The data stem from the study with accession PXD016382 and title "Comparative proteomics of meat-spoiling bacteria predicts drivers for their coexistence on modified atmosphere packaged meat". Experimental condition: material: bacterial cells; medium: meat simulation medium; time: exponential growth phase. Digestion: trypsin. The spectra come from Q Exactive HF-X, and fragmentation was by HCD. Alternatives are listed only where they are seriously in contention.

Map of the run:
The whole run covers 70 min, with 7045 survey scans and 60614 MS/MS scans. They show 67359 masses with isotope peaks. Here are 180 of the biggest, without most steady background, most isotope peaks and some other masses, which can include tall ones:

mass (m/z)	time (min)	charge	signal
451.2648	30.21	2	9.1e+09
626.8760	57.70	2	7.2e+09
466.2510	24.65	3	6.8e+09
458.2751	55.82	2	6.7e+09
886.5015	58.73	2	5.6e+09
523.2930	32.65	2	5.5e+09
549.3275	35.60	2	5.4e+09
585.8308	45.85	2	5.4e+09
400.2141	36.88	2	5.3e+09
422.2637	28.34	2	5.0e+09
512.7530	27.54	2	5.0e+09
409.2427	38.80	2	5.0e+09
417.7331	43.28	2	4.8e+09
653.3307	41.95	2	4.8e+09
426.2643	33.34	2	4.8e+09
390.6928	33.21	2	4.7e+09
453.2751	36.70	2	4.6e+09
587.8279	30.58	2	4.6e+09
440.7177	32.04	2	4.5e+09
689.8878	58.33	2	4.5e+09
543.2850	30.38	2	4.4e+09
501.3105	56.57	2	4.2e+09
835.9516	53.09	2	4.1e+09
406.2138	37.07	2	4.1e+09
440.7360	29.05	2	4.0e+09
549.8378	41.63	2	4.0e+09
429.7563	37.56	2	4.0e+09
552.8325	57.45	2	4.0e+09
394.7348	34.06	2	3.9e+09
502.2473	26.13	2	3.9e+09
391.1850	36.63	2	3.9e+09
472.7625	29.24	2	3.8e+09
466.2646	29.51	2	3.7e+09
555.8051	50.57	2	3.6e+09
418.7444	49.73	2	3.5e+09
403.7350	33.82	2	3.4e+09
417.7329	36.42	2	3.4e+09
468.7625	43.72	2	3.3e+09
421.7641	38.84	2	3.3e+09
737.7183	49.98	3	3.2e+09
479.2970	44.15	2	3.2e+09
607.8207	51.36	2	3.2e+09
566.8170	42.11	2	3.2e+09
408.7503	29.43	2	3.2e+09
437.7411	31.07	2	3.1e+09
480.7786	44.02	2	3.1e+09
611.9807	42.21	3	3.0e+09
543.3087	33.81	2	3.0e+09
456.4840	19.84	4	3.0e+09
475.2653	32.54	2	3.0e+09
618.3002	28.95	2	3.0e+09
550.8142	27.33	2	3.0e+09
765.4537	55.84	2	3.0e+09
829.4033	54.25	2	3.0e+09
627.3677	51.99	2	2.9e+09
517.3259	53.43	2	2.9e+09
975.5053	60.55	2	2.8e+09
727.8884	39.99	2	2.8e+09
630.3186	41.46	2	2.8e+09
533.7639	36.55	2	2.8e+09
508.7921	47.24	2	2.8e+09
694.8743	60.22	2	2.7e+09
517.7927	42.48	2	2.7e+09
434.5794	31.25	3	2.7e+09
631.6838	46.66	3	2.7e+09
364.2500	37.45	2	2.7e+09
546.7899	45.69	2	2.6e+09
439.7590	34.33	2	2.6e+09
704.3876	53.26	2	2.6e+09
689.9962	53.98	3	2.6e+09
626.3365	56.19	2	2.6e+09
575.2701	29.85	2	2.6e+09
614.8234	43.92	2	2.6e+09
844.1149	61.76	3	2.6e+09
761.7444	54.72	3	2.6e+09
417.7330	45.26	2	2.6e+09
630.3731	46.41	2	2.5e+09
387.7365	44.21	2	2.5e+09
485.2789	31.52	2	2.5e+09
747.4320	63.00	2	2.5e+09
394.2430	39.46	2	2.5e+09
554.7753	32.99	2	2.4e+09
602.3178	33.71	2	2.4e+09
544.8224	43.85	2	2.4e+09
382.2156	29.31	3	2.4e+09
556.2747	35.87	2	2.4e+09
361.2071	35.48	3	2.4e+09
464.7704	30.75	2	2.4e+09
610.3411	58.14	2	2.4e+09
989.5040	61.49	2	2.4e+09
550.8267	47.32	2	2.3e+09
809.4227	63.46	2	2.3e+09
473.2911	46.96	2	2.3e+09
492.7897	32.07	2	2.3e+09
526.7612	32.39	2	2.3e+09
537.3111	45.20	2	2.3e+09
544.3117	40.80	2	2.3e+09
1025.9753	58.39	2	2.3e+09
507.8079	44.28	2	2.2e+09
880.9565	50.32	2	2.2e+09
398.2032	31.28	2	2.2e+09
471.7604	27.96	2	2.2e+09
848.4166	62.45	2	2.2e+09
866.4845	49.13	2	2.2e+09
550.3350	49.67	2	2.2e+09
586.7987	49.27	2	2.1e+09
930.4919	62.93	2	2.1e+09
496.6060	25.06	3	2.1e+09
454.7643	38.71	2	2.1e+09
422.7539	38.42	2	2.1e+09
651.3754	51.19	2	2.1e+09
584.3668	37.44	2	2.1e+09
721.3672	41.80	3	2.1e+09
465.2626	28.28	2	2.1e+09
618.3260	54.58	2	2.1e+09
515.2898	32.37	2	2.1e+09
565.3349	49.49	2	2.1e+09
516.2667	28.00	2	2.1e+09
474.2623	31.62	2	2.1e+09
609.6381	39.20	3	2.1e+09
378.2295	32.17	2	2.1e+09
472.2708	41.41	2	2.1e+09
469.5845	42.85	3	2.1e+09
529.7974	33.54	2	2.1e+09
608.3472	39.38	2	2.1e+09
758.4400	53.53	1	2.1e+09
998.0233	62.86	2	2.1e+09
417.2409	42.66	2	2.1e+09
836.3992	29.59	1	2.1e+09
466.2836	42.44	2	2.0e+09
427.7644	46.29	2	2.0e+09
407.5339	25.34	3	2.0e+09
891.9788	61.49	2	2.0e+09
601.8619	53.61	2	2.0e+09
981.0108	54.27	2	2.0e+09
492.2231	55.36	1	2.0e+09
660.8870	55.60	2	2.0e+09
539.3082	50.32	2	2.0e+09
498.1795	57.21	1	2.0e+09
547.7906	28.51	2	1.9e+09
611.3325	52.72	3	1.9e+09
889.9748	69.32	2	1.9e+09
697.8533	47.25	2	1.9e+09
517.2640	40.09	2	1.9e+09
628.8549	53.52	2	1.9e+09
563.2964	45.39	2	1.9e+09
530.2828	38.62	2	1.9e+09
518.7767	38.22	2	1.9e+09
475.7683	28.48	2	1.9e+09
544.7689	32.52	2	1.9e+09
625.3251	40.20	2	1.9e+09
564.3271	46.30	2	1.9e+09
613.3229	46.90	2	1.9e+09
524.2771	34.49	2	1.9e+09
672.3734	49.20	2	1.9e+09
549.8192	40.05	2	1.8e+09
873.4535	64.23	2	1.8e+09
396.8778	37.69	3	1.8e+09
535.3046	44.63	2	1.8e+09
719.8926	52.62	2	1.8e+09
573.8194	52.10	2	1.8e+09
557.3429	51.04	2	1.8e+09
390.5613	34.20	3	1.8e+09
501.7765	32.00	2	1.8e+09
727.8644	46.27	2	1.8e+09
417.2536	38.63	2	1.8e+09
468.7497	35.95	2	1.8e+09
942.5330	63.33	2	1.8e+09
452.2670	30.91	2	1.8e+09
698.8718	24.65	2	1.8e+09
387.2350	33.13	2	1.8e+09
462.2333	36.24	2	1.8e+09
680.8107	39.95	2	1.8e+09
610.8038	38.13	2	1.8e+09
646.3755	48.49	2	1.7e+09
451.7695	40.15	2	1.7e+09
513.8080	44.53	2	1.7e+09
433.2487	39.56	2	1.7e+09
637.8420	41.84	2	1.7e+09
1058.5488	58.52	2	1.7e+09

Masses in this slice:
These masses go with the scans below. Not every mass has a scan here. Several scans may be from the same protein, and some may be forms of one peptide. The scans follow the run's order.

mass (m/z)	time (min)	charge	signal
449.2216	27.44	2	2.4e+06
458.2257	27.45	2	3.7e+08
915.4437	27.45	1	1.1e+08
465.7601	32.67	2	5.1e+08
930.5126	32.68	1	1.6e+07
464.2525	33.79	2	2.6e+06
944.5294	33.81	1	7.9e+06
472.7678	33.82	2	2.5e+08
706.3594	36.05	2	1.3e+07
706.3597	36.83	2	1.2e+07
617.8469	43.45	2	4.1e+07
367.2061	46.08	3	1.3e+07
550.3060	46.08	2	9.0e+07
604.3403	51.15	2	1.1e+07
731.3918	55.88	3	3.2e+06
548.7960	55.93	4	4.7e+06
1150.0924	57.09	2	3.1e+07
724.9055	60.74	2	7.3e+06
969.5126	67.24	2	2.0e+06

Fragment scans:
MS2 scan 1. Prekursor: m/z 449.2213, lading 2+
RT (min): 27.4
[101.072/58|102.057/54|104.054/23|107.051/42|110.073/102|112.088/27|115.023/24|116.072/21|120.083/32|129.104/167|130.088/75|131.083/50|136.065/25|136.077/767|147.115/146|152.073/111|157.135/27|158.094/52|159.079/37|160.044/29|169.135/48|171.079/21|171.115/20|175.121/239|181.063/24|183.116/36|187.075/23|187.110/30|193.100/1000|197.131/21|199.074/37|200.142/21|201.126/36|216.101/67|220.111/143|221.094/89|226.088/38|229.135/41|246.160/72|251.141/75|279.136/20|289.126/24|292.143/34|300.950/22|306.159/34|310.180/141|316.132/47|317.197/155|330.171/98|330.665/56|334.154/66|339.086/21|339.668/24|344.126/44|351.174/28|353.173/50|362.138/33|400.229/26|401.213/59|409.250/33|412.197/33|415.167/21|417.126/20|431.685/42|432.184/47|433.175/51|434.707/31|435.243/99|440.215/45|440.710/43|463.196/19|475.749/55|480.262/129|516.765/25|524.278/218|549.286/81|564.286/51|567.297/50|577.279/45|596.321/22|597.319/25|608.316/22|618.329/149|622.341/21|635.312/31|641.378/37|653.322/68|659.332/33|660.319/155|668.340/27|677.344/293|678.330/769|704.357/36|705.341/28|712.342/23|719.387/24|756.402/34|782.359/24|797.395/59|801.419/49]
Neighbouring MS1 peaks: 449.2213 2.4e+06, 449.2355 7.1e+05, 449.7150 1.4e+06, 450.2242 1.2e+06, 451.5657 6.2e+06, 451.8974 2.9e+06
Fragment ions: 101.07 Imm-Q; 112.09 Imm-R-NH3; 136.08 Imm-Y; 158.09 y_1-NH3; 175.12 y_1; 193.10 a_2; 221.09 b_2; 229.14 y_2-NH3; 246.16 y_2; 317.20 y_3; 330.17 y_6-H2O++; 330.67 y_6-NH3++; 412.20 y_7-NH3++; 440.22 precursor-H2O++; 440.71 precursor-NH3++; 480.26 y_4; 549.29 y_5; 659.33 y_6-H2O; 660.32 y_6-NH3; 677.34 y_6
Best candidate: GYQS(-h2o)YAAR
Estimated probability: 0.80
Close rivals: another sequence or form (prob. 0.20)

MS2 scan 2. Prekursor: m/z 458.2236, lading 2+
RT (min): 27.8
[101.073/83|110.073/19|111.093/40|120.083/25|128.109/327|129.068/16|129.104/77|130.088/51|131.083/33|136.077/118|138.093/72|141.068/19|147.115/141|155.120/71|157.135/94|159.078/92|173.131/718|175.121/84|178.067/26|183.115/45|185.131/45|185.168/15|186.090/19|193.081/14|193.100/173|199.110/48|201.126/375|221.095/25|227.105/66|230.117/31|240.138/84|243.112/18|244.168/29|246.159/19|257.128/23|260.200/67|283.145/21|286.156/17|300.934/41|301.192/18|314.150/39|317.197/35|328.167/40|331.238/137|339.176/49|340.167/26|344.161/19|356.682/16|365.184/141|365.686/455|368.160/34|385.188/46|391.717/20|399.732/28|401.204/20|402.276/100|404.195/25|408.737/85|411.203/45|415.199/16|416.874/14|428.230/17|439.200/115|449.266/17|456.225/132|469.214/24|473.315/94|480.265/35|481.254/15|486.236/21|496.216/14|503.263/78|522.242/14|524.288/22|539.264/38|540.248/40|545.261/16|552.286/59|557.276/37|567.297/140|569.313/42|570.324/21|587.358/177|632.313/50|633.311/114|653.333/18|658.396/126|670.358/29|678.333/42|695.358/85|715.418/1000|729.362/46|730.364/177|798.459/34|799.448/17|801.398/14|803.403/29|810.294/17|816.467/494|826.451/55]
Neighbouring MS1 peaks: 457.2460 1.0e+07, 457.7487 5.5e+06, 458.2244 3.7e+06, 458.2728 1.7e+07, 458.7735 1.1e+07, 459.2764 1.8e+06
Fragment ions: 101.07 Imm-Q; 136.08 Imm-Y; 175.12 y_1; 193.10 a_2; 221.10 b_2; 246.16 y_2; 317.20 y_3; 339.18 y_6-H2O++; 480.27 y_4; 567.30 y_5; 678.33 y_6-NH3; 695.36 y_6
Best candidate: GYQSYAAR
Estimated probability: 0.90

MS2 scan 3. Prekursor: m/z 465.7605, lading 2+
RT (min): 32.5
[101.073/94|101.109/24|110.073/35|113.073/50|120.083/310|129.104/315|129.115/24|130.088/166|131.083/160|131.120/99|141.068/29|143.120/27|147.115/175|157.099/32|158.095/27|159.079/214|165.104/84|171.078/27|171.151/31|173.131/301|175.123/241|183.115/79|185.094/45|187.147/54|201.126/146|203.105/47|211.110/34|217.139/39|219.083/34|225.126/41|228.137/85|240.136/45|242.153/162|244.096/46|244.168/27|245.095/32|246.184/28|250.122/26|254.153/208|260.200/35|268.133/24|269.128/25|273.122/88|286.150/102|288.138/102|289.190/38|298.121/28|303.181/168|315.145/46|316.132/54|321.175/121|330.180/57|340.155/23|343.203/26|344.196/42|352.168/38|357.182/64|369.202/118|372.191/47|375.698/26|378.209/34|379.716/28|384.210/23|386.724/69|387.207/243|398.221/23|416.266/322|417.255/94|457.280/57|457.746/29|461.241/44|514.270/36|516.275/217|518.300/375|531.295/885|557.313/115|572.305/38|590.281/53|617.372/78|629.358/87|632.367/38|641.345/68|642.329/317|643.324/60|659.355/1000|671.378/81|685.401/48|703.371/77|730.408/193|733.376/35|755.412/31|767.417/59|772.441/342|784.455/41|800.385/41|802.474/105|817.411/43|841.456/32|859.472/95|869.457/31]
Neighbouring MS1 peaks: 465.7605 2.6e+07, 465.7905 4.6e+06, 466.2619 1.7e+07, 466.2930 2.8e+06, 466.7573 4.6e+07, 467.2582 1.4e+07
Fragment ions: 101.07 Imm-Q; 129.12 Imm-R; 131.08 a_2; 141.07 b_2-H2O; 158.10 y_1-NH3; 159.08 b_2; 173.13 int SL-CO; 175.12 y_1; 183.12 int SL-H2O; 201.13 int SL; 242.15 int LQ; 244.10 int QD; 244.17 a_3; 254.15 b_3-H2O; 303.18 y_2; 321.18 y_5-H2O++; 330.18 y_5++; 357.18 int LQD; 378.21 y_6-NH3++; 386.72 y_6++; 416.27 y_3; 514.27 y_4-NH3; 531.30 y_4; 641.35 y_5-H2O; 642.33 y_5-NH3; 659.36 y_5; 755.41 y_6-NH3; 772.44 y_6; 841.46 y_7-H2O; 859.47 y_7
Best candidate: ASLQDIQR
Estimated probability: 0.99
Probably mixed in: TTTIFGHR (2+, m/z 466.76): 203.11 b_2; 369.20 y_3; 516.28 y_4; 629.36 y_5; 730.41 y_6

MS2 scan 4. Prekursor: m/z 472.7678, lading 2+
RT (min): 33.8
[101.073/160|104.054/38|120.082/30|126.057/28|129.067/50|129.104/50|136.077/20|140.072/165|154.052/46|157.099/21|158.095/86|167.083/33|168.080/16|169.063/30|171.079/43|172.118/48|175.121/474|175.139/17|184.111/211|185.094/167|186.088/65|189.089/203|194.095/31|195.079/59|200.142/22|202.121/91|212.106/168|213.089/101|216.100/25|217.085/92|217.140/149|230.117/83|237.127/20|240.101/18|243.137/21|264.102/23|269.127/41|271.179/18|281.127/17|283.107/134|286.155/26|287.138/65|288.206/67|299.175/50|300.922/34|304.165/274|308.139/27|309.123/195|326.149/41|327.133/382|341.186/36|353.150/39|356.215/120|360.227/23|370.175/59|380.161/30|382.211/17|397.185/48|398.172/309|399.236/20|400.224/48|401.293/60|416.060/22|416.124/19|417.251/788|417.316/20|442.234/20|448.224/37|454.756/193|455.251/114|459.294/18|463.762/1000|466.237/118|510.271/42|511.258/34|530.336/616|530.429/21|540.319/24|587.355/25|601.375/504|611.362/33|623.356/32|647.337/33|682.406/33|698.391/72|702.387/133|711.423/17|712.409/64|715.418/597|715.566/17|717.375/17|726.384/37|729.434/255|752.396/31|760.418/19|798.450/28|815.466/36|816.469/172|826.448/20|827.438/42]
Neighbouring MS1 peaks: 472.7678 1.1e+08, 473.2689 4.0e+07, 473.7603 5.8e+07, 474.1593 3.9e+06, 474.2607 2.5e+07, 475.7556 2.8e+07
Fragment ions: 101.07 a_1; 158.10 y_1-NH3; 175.12 y_1; 186.09 int NA; 202.12 a_2; 212.11 b_2-H2O; 213.09 b_2-NH3; 216.10 int TN; 230.12 b_2; 243.14 int LE; 286.16 y_2-H2O; 287.14 y_2-NH3; 299.18 int NAL; 304.17 y_2; 326.15 b_3-H2O; 327.13 b_3-NH3; 397.19 b_4-H2O; 398.17 b_4-NH3; 399.24 y_3-H2O; 400.22 y_3-NH3; 417.25 y_3; 463.76 precursor-H2O++; 510.27 b_5-H2O; 511.26 b_5-NH3; 530.34 y_4; 601.38 y_5; 623.36 b_6-H2O; 698.39 y_6-NH3; 715.42 y_6; 752.40 b_7-H2O; 798.45 y_7-H2O; 816.47 y_7
Best candidate: QTNALLER
Estimated probability: 0.99

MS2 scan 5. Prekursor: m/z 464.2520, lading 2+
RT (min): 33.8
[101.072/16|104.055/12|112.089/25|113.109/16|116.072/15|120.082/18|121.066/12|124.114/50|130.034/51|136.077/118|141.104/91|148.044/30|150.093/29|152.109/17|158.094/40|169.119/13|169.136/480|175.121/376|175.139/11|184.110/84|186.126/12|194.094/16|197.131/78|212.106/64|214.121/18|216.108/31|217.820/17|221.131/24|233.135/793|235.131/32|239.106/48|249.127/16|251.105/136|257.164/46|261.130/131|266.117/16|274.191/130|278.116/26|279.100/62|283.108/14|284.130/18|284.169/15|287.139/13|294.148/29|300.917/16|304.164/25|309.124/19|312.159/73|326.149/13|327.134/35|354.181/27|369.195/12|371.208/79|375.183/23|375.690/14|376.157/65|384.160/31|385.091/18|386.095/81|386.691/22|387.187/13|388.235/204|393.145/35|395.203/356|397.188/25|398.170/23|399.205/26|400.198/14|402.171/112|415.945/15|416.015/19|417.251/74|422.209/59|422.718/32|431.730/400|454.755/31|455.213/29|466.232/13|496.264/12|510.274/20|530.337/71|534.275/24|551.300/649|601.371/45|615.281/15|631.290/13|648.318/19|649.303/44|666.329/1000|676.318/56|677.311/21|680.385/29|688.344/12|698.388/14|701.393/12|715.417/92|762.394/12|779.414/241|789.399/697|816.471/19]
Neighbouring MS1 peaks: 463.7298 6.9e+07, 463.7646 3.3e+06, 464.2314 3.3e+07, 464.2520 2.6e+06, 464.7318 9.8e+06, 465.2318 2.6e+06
Compared with scan 4, this peptide measures about 17.03 Da lighter. The peaks in common include that scan's y_1, y_2, y_3, y_4, y_5, y_6 and y_7.
Fragment ions: 101.07 Imm-Q; 112.09 Imm-R-NH3; 158.09 y_1-NH3; 175.12 y_1; 287.14 y_2-NH3; 304.16 y_2; 309.12 b_3-H2O; 327.13 b_3; 398.17 b_4; 417.25 y_3; 530.34 y_4; 601.37 y_5; 698.39 y_6-NH3; 715.42 y_6; 816.47 y_7
Best candidate: (pyro)-QTNALLER
Estimated probability: 0.90
Probably mixed in: M(ox)LDYNVR (2+, m/z 463.73): 261.13 b_2; 274.19 y_2; 376.16 b_3; 388.24 y_3; 551.30 y_4; 666.33 y_5; 779.41 y_6

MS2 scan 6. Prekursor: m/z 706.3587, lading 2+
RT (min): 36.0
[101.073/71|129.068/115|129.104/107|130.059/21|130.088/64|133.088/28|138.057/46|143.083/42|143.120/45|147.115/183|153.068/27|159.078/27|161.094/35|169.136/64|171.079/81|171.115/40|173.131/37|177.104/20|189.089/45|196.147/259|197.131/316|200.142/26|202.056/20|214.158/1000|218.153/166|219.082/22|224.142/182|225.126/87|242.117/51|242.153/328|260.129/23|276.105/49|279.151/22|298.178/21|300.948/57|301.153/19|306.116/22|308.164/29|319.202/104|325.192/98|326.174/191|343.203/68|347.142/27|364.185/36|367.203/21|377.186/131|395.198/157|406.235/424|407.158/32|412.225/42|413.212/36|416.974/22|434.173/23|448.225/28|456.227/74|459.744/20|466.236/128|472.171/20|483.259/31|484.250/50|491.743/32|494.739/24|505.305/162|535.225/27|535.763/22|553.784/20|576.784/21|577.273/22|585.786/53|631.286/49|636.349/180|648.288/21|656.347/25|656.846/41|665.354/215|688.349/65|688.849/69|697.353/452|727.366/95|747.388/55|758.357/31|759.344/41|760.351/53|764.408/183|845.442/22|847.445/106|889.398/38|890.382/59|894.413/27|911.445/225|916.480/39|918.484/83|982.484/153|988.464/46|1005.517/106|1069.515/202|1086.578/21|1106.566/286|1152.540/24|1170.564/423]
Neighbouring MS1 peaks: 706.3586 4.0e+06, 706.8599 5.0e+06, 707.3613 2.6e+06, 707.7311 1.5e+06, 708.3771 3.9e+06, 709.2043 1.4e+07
Fragment ions: 101.07 a_1; 129.10 y_1-H2O; 130.09 y_1-NH3; 147.12 y_1; 159.08 int SA; 161.09 int TS-CO; 171.08 int TS-H2O; 189.09 int TS; 200.14 y_2-H2O; 214.16 a_2; 218.15 y_2; 219.08 int AM(ox); 224.14 b_2-H2O; 225.13 b_2-NH3; 242.12 int TSA-H2O; 242.15 b_2; 260.13 int TSA; 276.11 int M(ox)Q; 306.12 int SAM(ox); 319.20 y_3; 325.19 b_3-H2O; 326.17 b_3-NH3; 343.20 b_3; 347.14 int AM(ox)Q; 406.24 y_4; 412.23 b_4-H2O; 413.21 b_4-NH3; 456.23 y_8++; 459.74 y_9-CH4SO++; 483.26 b_5-H2O; 484.25 b_5-NH3; 491.74 y_9++; 505.31 y_5; 553.78 y_11-CH4SO++; 576.78 y_11-H2O++; 577.27 y_11-NH3++; 585.79 y_11++; 631.29 b_6-NH3; 636.35 y_6; 697.35 precursor-H2O++; 747.39 y_7-NH3; 758.36 b_7-H2O; 759.34 b_7-NH3; 764.41 y_7; 847.45 y_8-CH4SO; 889.40 b_8-H2O; 890.38 b_8-NH3; 894.41 y_8-NH3; 911.45 y_8; 918.48 y_9-CH4SO; 982.48 y_9; 988.46 b_9-H2O; 1005.52 y_10-CH4SO; 1069.52 y_10; 1106.57 y_11-CH4SO; 1170.56 y_11
Best candidate: QITSAM(ox)QMVSTAK
Estimated probability: 0.99

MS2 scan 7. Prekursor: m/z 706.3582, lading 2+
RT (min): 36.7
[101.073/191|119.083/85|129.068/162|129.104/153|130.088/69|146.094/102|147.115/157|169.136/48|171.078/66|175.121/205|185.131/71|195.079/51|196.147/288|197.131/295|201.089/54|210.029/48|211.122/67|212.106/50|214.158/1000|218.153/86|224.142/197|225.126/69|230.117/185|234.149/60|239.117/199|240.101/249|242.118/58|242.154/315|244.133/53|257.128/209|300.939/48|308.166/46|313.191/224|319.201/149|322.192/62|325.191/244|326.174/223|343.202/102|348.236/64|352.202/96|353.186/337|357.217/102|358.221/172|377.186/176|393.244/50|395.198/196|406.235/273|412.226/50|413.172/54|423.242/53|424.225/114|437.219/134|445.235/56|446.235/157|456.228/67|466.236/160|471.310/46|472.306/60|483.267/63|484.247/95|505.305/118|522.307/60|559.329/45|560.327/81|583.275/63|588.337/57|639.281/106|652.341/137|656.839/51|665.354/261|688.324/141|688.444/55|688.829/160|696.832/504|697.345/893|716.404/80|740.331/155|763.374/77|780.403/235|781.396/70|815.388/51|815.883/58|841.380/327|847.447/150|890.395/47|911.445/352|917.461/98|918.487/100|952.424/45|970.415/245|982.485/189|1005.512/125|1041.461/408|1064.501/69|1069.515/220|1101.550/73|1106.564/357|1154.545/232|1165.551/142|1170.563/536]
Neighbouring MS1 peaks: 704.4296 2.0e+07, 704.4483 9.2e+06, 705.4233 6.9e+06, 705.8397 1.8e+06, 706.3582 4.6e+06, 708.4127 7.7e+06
The same precursor as scan 6. A modification may sit on another residue here, which would move the fragments between the two sites. Shared peaks include scan 6's y_3, y_4, y_5, y_8, y_8++, y_9, y_10 and y_11.
Fragment ions: 101.07 a_1; 129.10 y_1-H2O; 130.09 y_1-NH3; 147.12 y_1; 214.16 a_2; 218.15 y_2; 224.14 b_2-H2O; 225.13 b_2-NH3; 242.15 b_2; 319.20 y_3; 325.19 b_3-H2O; 326.17 b_3-NH3; 343.20 b_3; 406.24 y_4; 412.23 b_4-H2O; 424.23 y_8-CH4SO++; 456.23 y_8++; 483.27 b_5-H2O; 484.25 b_5-NH3; 505.31 y_5; 652.34 y_6; 716.40 y_7-CH4SO; 763.37 y_7-NH3; 780.40 y_7; 847.45 y_8-CH4SO; 890.40 b_8-NH3; 911.45 y_8; 918.49 y_9-CH4SO; 982.49 y_9; 1005.51 y_10-CH4SO; 1069.52 y_10; 1106.56 y_11-CH4SO; 1170.56 y_11
Best candidate: QITSAMQM(ox)VSTAK
Estimated probability: 0.99
Probably mixed in: QQIAETTSDFDR (2+, m/z 705.84): 175.12 y_1; 257.13 b_2; 437.22 y_3; 639.28 y_5; 740.33 y_6; 841.38 y_7; 1041.46 y_9; 1154.55 y_10

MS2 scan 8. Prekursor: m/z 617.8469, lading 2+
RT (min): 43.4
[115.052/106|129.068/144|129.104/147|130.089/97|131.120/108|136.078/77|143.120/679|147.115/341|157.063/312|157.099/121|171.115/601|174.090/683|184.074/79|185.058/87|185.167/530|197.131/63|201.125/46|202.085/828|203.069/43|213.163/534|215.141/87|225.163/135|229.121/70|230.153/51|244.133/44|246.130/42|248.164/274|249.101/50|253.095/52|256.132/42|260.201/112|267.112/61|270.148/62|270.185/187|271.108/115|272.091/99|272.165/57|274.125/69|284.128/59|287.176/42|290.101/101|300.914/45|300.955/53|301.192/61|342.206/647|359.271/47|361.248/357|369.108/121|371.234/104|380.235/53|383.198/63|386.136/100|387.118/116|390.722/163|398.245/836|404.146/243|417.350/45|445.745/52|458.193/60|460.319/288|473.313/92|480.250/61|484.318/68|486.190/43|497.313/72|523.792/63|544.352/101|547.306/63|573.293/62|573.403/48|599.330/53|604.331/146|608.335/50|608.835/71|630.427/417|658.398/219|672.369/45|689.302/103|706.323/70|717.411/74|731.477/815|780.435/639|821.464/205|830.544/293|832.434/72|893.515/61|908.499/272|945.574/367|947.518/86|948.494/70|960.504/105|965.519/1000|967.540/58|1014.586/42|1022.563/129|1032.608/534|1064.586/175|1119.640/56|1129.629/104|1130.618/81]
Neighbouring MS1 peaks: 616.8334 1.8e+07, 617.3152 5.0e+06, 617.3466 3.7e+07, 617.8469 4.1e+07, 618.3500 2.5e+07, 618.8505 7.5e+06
Fragment ions: 129.10 y_1-H2O; 130.09 y_1-NH3; 136.08 Imm-Y; 143.12 a_2; 147.12 y_1; 171.12 b_2; 244.13 int VGS; 260.20 y_2; 270.19 b_3; 359.27 y_3; 398.25 int ANVI; 445.75 y_8-H2O++; 473.31 y_4; 523.79 y_10-H2O++; 544.35 y_5; 658.40 y_6; 821.46 y_7; 908.50 y_8; 948.49 y_9-NH3; 965.52 y_9; 1064.59 y_10
Best candidate: GLVGSYNANVIK
Estimated probability: 0.90
Probably mixed in: NSSDVTGIVLTK (2+, m/z 617.34): 202.09 b_2; 248.16 y_2; 361.25 y_3; 404.15 b_4; 460.32 y_4; 573.40 y_5; 630.43 y_6; 731.48 y_7; 830.54 y_8; 945.57 y_9; 1032.61 y_10; 1119.64 y_11

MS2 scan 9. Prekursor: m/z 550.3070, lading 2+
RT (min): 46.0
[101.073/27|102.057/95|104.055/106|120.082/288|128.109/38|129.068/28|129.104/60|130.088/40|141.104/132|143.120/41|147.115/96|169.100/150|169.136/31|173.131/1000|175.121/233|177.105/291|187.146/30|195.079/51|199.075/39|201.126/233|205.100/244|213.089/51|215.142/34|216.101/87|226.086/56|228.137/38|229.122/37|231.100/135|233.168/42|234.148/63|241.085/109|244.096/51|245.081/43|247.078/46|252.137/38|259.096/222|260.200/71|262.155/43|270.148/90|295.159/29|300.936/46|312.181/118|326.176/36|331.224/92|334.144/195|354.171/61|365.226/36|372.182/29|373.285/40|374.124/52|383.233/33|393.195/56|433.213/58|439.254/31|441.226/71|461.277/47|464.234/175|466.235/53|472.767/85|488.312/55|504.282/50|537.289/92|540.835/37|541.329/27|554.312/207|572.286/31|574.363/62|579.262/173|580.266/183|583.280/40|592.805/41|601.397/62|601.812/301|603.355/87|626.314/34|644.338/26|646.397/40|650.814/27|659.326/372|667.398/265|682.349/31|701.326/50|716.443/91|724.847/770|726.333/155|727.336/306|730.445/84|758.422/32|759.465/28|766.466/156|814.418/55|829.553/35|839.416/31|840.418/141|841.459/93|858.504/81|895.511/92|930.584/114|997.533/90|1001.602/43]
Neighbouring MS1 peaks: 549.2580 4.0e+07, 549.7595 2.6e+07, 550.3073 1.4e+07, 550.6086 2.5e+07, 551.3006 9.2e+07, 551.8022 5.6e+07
Fragment ions: 102.06 Imm-E; 120.08 Imm-F; 175.12 y_1; 177.11 a_2; 205.10 b_2; 295.16 y_2-NH3; 312.18 y_2; 334.14 b_3; 433.21 b_4; 439.25 y_7-H2O++; 441.23 y_3; 537.29 y_4-NH3; 554.31 y_4; 667.40 y_5; 766.47 y_6; 895.51 y_7
Best candidate: GFEVILEHR
Estimated probability: 0.99
Probably mixed in: NEQELDILK (2+, m/z 551.30): 147.12 y_1; 244.10 b_2; 260.20 y_2; 373.29 y_3; 488.31 y_4; 601.40 y_5; 730.45 y_6; 858.50 y_7

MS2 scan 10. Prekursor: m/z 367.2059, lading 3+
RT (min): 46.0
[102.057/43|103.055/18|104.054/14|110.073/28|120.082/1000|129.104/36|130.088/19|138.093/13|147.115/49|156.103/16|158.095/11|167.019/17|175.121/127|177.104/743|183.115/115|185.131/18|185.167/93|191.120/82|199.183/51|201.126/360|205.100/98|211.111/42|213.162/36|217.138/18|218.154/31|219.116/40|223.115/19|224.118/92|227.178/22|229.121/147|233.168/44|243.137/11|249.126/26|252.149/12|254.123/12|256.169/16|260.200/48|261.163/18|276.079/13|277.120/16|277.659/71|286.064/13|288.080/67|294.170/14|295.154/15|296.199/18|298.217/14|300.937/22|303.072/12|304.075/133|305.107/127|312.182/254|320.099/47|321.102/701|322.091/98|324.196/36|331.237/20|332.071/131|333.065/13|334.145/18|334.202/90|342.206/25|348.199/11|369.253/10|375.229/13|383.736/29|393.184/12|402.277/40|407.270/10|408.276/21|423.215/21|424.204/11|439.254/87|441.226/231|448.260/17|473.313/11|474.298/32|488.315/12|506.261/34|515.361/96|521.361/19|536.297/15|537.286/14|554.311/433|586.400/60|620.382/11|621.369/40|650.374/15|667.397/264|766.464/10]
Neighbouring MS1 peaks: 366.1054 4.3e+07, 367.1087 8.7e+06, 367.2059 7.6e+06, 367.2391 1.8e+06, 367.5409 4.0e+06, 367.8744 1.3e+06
The same neutral mass as scan 9, in a different charge state and at about the same time. Shared peaks include that scan's b_2, b_3, y_1, y_2, y_3, y_4, y_5 and y_6.
Fragment ions: 102.06 Imm-E; 110.07 Imm-H; 120.08 Imm-F; 158.10 y_1-NH3; 175.12 y_1; 177.10 a_2; 185.17 int VI-CO; 199.18 int IL-CO; 201.13 int EV-CO; 205.10 b_2; 211.11 int EV-H2O; 213.16 int VI; 227.18 int IL; 229.12 int EV; 243.14 int LE; 249.13 int FE-CO; 277.12 int FE; 277.66 y_4++; 294.17 y_2-H2O; 295.15 y_2-NH3; 312.18 y_2; 324.20 int EVI-H2O; 334.15 b_3; 334.20 y_5++; 342.21 int EVI; 348.20 y_8+++; 383.74 y_6++; 423.22 y_3-H2O; 439.25 y_7-H2O++; 441.23 y_3; 448.26 y_7++; 536.30 y_4-H2O; 537.29 y_4-NH3; 554.31 y_4; 650.37 y_5-NH3; 667.40 y_5; 766.46 y_6
Best candidate: GFEVILEHR
Estimated probability: 0.99
Probably mixed in: FAIALAK (2+, m/z 367.24): 147.12 y_1; 218.15 y_2; 219.12 b_2; 331.24 y_3; 402.28 y_4; 515.36 y_5; 586.40 y_6

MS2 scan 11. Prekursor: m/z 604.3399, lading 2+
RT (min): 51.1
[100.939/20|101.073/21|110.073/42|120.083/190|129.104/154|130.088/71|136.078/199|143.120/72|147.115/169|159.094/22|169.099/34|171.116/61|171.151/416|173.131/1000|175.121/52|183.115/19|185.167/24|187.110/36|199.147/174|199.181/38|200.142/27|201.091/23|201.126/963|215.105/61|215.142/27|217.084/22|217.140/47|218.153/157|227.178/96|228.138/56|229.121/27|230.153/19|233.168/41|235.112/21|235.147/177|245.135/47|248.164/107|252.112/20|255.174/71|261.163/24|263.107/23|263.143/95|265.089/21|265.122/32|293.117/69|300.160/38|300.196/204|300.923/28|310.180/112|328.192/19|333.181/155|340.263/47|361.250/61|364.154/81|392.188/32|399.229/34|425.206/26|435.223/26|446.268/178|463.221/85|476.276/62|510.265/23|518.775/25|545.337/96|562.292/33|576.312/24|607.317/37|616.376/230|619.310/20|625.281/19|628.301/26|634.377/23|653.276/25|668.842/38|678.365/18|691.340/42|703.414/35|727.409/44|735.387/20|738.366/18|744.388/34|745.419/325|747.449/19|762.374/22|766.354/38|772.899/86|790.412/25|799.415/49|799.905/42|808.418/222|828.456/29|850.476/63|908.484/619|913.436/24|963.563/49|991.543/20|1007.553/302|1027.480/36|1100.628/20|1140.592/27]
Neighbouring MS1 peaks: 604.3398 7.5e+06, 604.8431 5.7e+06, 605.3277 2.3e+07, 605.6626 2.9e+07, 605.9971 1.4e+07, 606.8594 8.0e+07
Fragment ions: 129.10 y_1-H2O; 130.09 y_1-NH3; 136.08 Imm-Y; 143.12 int AV-CO; 147.12 y_1; 171.12 int AV; 173.13 a_2; 183.12 b_2-H2O; 200.14 y_2-H2O; 201.09 int EA; 201.13 b_2; 218.15 y_2; 229.12 int LD; 235.15 int VY-CO; 263.14 int VY; 265.12 int YE-CO; 293.12 int YE; 300.16 int EAV; 300.20 b_3; 328.19 int VLD; 333.18 y_3; 364.15 int YEA; 392.19 int VYE; 399.23 int AVLD; 446.27 y_4; 463.22 int VYEA; 545.34 y_5; 616.38 y_6; 727.41 y_7-H2O; 745.42 y_7; 908.48 y_8; 1007.55 y_9
Best candidate: SLVYEAVLDAK
Estimated probability: 0.99

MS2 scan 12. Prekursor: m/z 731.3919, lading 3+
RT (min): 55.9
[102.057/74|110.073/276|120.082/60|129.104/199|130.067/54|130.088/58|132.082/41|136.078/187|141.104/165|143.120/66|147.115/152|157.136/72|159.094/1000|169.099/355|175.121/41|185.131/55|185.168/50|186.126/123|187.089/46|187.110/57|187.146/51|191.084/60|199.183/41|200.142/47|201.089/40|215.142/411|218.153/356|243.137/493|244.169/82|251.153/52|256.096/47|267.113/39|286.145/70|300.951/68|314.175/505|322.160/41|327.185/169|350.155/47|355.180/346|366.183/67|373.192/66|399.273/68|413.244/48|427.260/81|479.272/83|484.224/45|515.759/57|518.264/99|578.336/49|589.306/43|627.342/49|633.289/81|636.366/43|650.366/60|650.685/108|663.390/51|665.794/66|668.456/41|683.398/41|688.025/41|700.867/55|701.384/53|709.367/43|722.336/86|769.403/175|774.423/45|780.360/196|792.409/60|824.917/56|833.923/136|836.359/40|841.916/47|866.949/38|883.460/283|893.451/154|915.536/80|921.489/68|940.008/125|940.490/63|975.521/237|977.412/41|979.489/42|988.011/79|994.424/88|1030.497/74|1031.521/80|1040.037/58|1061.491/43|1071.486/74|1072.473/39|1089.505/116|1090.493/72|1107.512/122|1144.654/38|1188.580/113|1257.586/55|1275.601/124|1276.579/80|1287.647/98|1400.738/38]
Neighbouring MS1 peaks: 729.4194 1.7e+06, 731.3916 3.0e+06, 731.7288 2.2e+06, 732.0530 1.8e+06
Fragment ions: 102.06 Imm-E; 110.07 Imm-H; 120.08 Imm-F; 129.10 y_1-H2O; 130.09 y_1-NH3; 147.12 y_1; 157.14 int AI-CO; 169.10 int VS-H2O; 185.13 int AI; 187.11 int VS; 200.14 y_2-H2O; 201.09 int EA; 215.14 a_2; 218.15 y_2; 243.14 b_2; 251.15 int HL; 267.11 int EH; 314.18 b_3; 366.18 int VEH; 413.24 int EAIV; 427.26 b_4; 515.76 y_9++; 518.26 y_5; 633.29 y_6; 650.37 b_12++; 650.69 y_18+++; 700.87 y_13++; 769.40 y_14++; 774.42 b_7-H2O; 780.36 y_7; 824.92 y_15-H2O++; 833.92 y_15++; 883.46 y_16++; 893.45 y_8; 921.49 b_17-H2O++; 940.01 y_17++; 975.52 y_18++; 988.01 b_18++; 1031.52 y_19-NH3++; 1040.04 y_19++; 1144.65 b_11-H2O; 1188.58 y_11; 1287.65 y_12; 1400.74 y_13
Best candidate: LEAIVEHLVSAHLFDNADAK
Estimated probability: 0.99

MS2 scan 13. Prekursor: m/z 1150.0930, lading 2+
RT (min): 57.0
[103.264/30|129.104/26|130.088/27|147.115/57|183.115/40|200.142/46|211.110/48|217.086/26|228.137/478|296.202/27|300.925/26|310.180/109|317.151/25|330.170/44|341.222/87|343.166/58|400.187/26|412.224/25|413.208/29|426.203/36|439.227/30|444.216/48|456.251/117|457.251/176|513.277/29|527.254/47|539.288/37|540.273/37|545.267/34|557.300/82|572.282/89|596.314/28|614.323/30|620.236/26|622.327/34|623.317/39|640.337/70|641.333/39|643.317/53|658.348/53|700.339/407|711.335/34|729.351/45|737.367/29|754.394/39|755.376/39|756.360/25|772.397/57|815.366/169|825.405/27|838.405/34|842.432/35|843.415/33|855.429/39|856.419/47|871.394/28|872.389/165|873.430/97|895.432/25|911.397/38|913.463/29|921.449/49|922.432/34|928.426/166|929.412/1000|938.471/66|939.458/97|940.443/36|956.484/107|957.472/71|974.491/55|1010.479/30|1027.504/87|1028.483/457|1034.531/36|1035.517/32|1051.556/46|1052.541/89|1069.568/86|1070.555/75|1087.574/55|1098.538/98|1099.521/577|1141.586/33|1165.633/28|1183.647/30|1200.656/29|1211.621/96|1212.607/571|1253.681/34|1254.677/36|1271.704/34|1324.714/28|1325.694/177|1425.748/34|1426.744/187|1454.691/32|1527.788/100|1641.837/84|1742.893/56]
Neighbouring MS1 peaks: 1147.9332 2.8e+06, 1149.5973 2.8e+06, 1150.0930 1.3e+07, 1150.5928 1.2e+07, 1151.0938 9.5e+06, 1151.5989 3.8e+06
Fragment ions: 129.10 y_1-H2O; 130.09 y_1-NH3; 147.12 y_1; 200.14 a_2; 211.11 b_2-NH3; 217.09 int DT; 228.14 b_2; 310.18 y_2; 317.15 int TTN; 330.17 int LDT; 341.22 b_3; 343.17 int NLD; 439.23 b_4-NH3; 444.22 int NLDT; 456.25 b_4; 457.25 y_3; 539.29 b_5-H2O; 540.27 b_5-NH3; 557.30 b_5; 572.28 y_4; 640.34 b_6-H2O; 643.32 y_5; 658.35 b_6; 700.34 y_6; 772.40 b_7; 815.37 y_7; 855.43 b_8-H2O; 856.42 b_8-NH3; 872.39 y_8; 911.40 y_9-H2O; 913.46 y_18-H2O++; 929.41 y_9; 956.48 b_9-H2O; 957.47 b_9-NH3; 974.49 b_9; 1010.48 y_10-H2O; 1028.48 y_10; 1069.57 b_10-H2O; 1070.56 b_10-NH3; 1087.57 b_10; 1099.52 y_11; 1141.59 precursor-NH3++; 1183.65 b_11-NH3; 1200.66 b_11; 1212.61 y_12; 1253.68 b_12-H2O; 1254.68 b_12-NH3; 1271.70 b_12; 1325.69 y_13; 1426.74 y_14; 1527.79 y_15; 1641.84 y_16; 1742.89 y_17
Best candidate: LNLDTTNTTILAVGGN(deam)GADFYK
Estimated probability: 0.99

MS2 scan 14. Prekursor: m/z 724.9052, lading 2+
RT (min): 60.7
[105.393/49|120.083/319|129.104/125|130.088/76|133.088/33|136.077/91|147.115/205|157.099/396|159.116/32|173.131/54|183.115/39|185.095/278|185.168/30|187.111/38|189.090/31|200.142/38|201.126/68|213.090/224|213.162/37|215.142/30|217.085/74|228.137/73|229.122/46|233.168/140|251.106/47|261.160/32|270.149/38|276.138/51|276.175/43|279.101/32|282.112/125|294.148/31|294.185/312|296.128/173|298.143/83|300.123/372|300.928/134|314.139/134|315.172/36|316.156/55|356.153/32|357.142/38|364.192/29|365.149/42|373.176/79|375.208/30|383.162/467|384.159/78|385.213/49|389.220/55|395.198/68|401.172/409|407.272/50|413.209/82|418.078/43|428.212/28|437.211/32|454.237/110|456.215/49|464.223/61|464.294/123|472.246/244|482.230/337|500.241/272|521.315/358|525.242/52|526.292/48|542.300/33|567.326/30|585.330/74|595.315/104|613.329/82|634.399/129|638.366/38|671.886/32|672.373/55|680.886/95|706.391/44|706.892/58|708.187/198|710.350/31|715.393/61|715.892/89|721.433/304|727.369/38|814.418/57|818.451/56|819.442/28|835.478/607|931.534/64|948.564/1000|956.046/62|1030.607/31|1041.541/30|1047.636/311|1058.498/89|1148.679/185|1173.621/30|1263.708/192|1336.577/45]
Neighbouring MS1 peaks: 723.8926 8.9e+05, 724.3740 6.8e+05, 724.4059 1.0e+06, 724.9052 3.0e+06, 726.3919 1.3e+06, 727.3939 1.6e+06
Fragment ions: 120.08 Imm-F; 129.10 y_1-H2O; 130.09 y_1-NH3; 147.12 y_1; 157.10 a_2; 173.13 int TV-CO; 183.12 int TV-H2O; 185.10 b_2; 185.17 int VL-CO; 189.09 int DT-CO; 200.14 int LN-CO; 201.13 int TV; 213.09 int PD; 213.16 int VL; 217.09 int DT; 228.14 int LN; 276.18 y_2-H2O; 282.11 b_3-H2O; 294.19 y_2; 296.13 int PDT-H2O; 298.14 int DTV-H2O; 300.12 b_3; 314.14 int PDT; 315.17 int LNS; 316.16 int DTV; 373.18 a_4; 375.21 int GGIF; 383.16 b_4-H2O; 401.17 b_4; 407.27 y_3; 413.21 int PDTV; 464.29 y_4; 472.25 a_5; 482.23 b_5-H2O; 500.24 b_5; 521.32 y_5; 526.29 int PDTVL; 585.33 a_6; 595.32 b_6-H2O; 613.33 b_6; 634.40 y_6; 671.89 y_13-H2O++; 672.37 y_13-NH3++; 680.89 y_13++; 710.35 b_7-NH3; 715.39 precursor-H2O++; 715.89 precursor-NH3++; 721.43 y_7; 727.37 b_7; 818.45 y_8-NH3; 835.48 y_8; 931.53 y_9-NH3; 948.56 y_9; 1030.61 y_10-NH3; 1041.54 b_11; 1047.64 y_10; 1148.68 y_11; 1263.71 y_12
Best candidate: SPDTVLNSIGGIFK via the M+1 peak
Estimated probability: 0.99

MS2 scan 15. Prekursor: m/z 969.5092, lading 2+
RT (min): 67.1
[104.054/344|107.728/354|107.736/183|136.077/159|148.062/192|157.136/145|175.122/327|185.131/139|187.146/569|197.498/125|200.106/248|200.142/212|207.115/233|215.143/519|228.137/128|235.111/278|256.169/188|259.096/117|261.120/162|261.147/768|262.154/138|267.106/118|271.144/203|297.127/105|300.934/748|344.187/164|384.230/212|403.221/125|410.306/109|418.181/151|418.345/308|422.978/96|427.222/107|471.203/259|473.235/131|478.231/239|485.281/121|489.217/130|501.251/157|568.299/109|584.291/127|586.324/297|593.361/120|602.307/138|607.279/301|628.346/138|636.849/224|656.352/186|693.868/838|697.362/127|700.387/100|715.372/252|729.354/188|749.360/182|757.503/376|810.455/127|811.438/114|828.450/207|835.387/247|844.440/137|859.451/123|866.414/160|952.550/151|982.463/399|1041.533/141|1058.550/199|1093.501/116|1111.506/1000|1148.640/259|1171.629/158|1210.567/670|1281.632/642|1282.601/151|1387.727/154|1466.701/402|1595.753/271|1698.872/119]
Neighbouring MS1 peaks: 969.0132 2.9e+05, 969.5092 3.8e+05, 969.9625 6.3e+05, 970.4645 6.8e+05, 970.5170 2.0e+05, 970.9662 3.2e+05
Fragment ions: 104.05 Imm-M; 148.06 y_1; 200.11 b_2; 256.17 int AAI; 261.15 y_2; 271.14 b_3; 344.19 int TEI; 384.23 b_4; 403.22 y_4; 485.28 b_5; 586.32 b_6; 607.28 y_6; 697.36 b_7-H2O; 715.37 b_7; 810.46 b_8-H2O; 811.44 b_8-NH3; 828.45 b_8; 1041.53 b_10-NH3; 1058.55 b_10; 1171.63 b_11
Best candidate: QAAITTEITEITGGM(ox)AALE via the M+2 peak
Estimated probability: 0.90

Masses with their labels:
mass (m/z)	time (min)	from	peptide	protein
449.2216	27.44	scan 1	GYQS(-h2o)YAAR (uncertain)	atpG, if the peptide is right
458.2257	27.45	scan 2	GYQSYAAR	atpG
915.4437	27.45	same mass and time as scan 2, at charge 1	GYQSYAAR	atpG
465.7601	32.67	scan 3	ASLQDIQR	atpG
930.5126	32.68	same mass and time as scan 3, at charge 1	ASLQDIQR	atpG
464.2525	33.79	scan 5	(pyro)-QTNALLER	atpG
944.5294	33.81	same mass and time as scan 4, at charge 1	QTNALLER	atpG
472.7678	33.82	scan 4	QTNALLER	atpG
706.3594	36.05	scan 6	QITSAM(ox)QMVSTAK	atpG
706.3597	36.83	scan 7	QITSAMQM(ox)VSTAK	atpG
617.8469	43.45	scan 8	GLVGSYNANVIK	atpG
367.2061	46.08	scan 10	GFEVILEHR	atpG
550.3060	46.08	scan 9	GFEVILEHR	atpG
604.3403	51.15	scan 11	SLVYEAVLDAK	atpG
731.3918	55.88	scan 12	LEAIVEHLVSAHLFDNADAK	atpG
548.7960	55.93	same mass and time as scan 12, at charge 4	LEAIVEHLVSAHLFDNADAK	atpG
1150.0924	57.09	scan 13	LNLDTTNTTILAVGGN(deam)GADFYK	atpG
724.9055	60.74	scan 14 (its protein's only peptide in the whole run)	SPDTVLNSIGGIFK via the M+1 peak	Uncharacterized protein (A0A9Q3SVX1) (rests on one peptide)
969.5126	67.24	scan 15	QAAITTEITEITGGM(ox)AALE via the M+2 peak	atpG

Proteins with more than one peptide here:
- Scans 2, 3, 4, 5, 6, 7, 8, 9, 10, 11, 12, 13 and 15: 10 peptides of ATP synthase gamma chain (atpG, A0A9Q3SYH0). These scans cover residues 2-9, 19-31, 41-68, 91-132, 135-143, 240-250 and 284-302 of its 302 residues. Scan 1 may belong here too.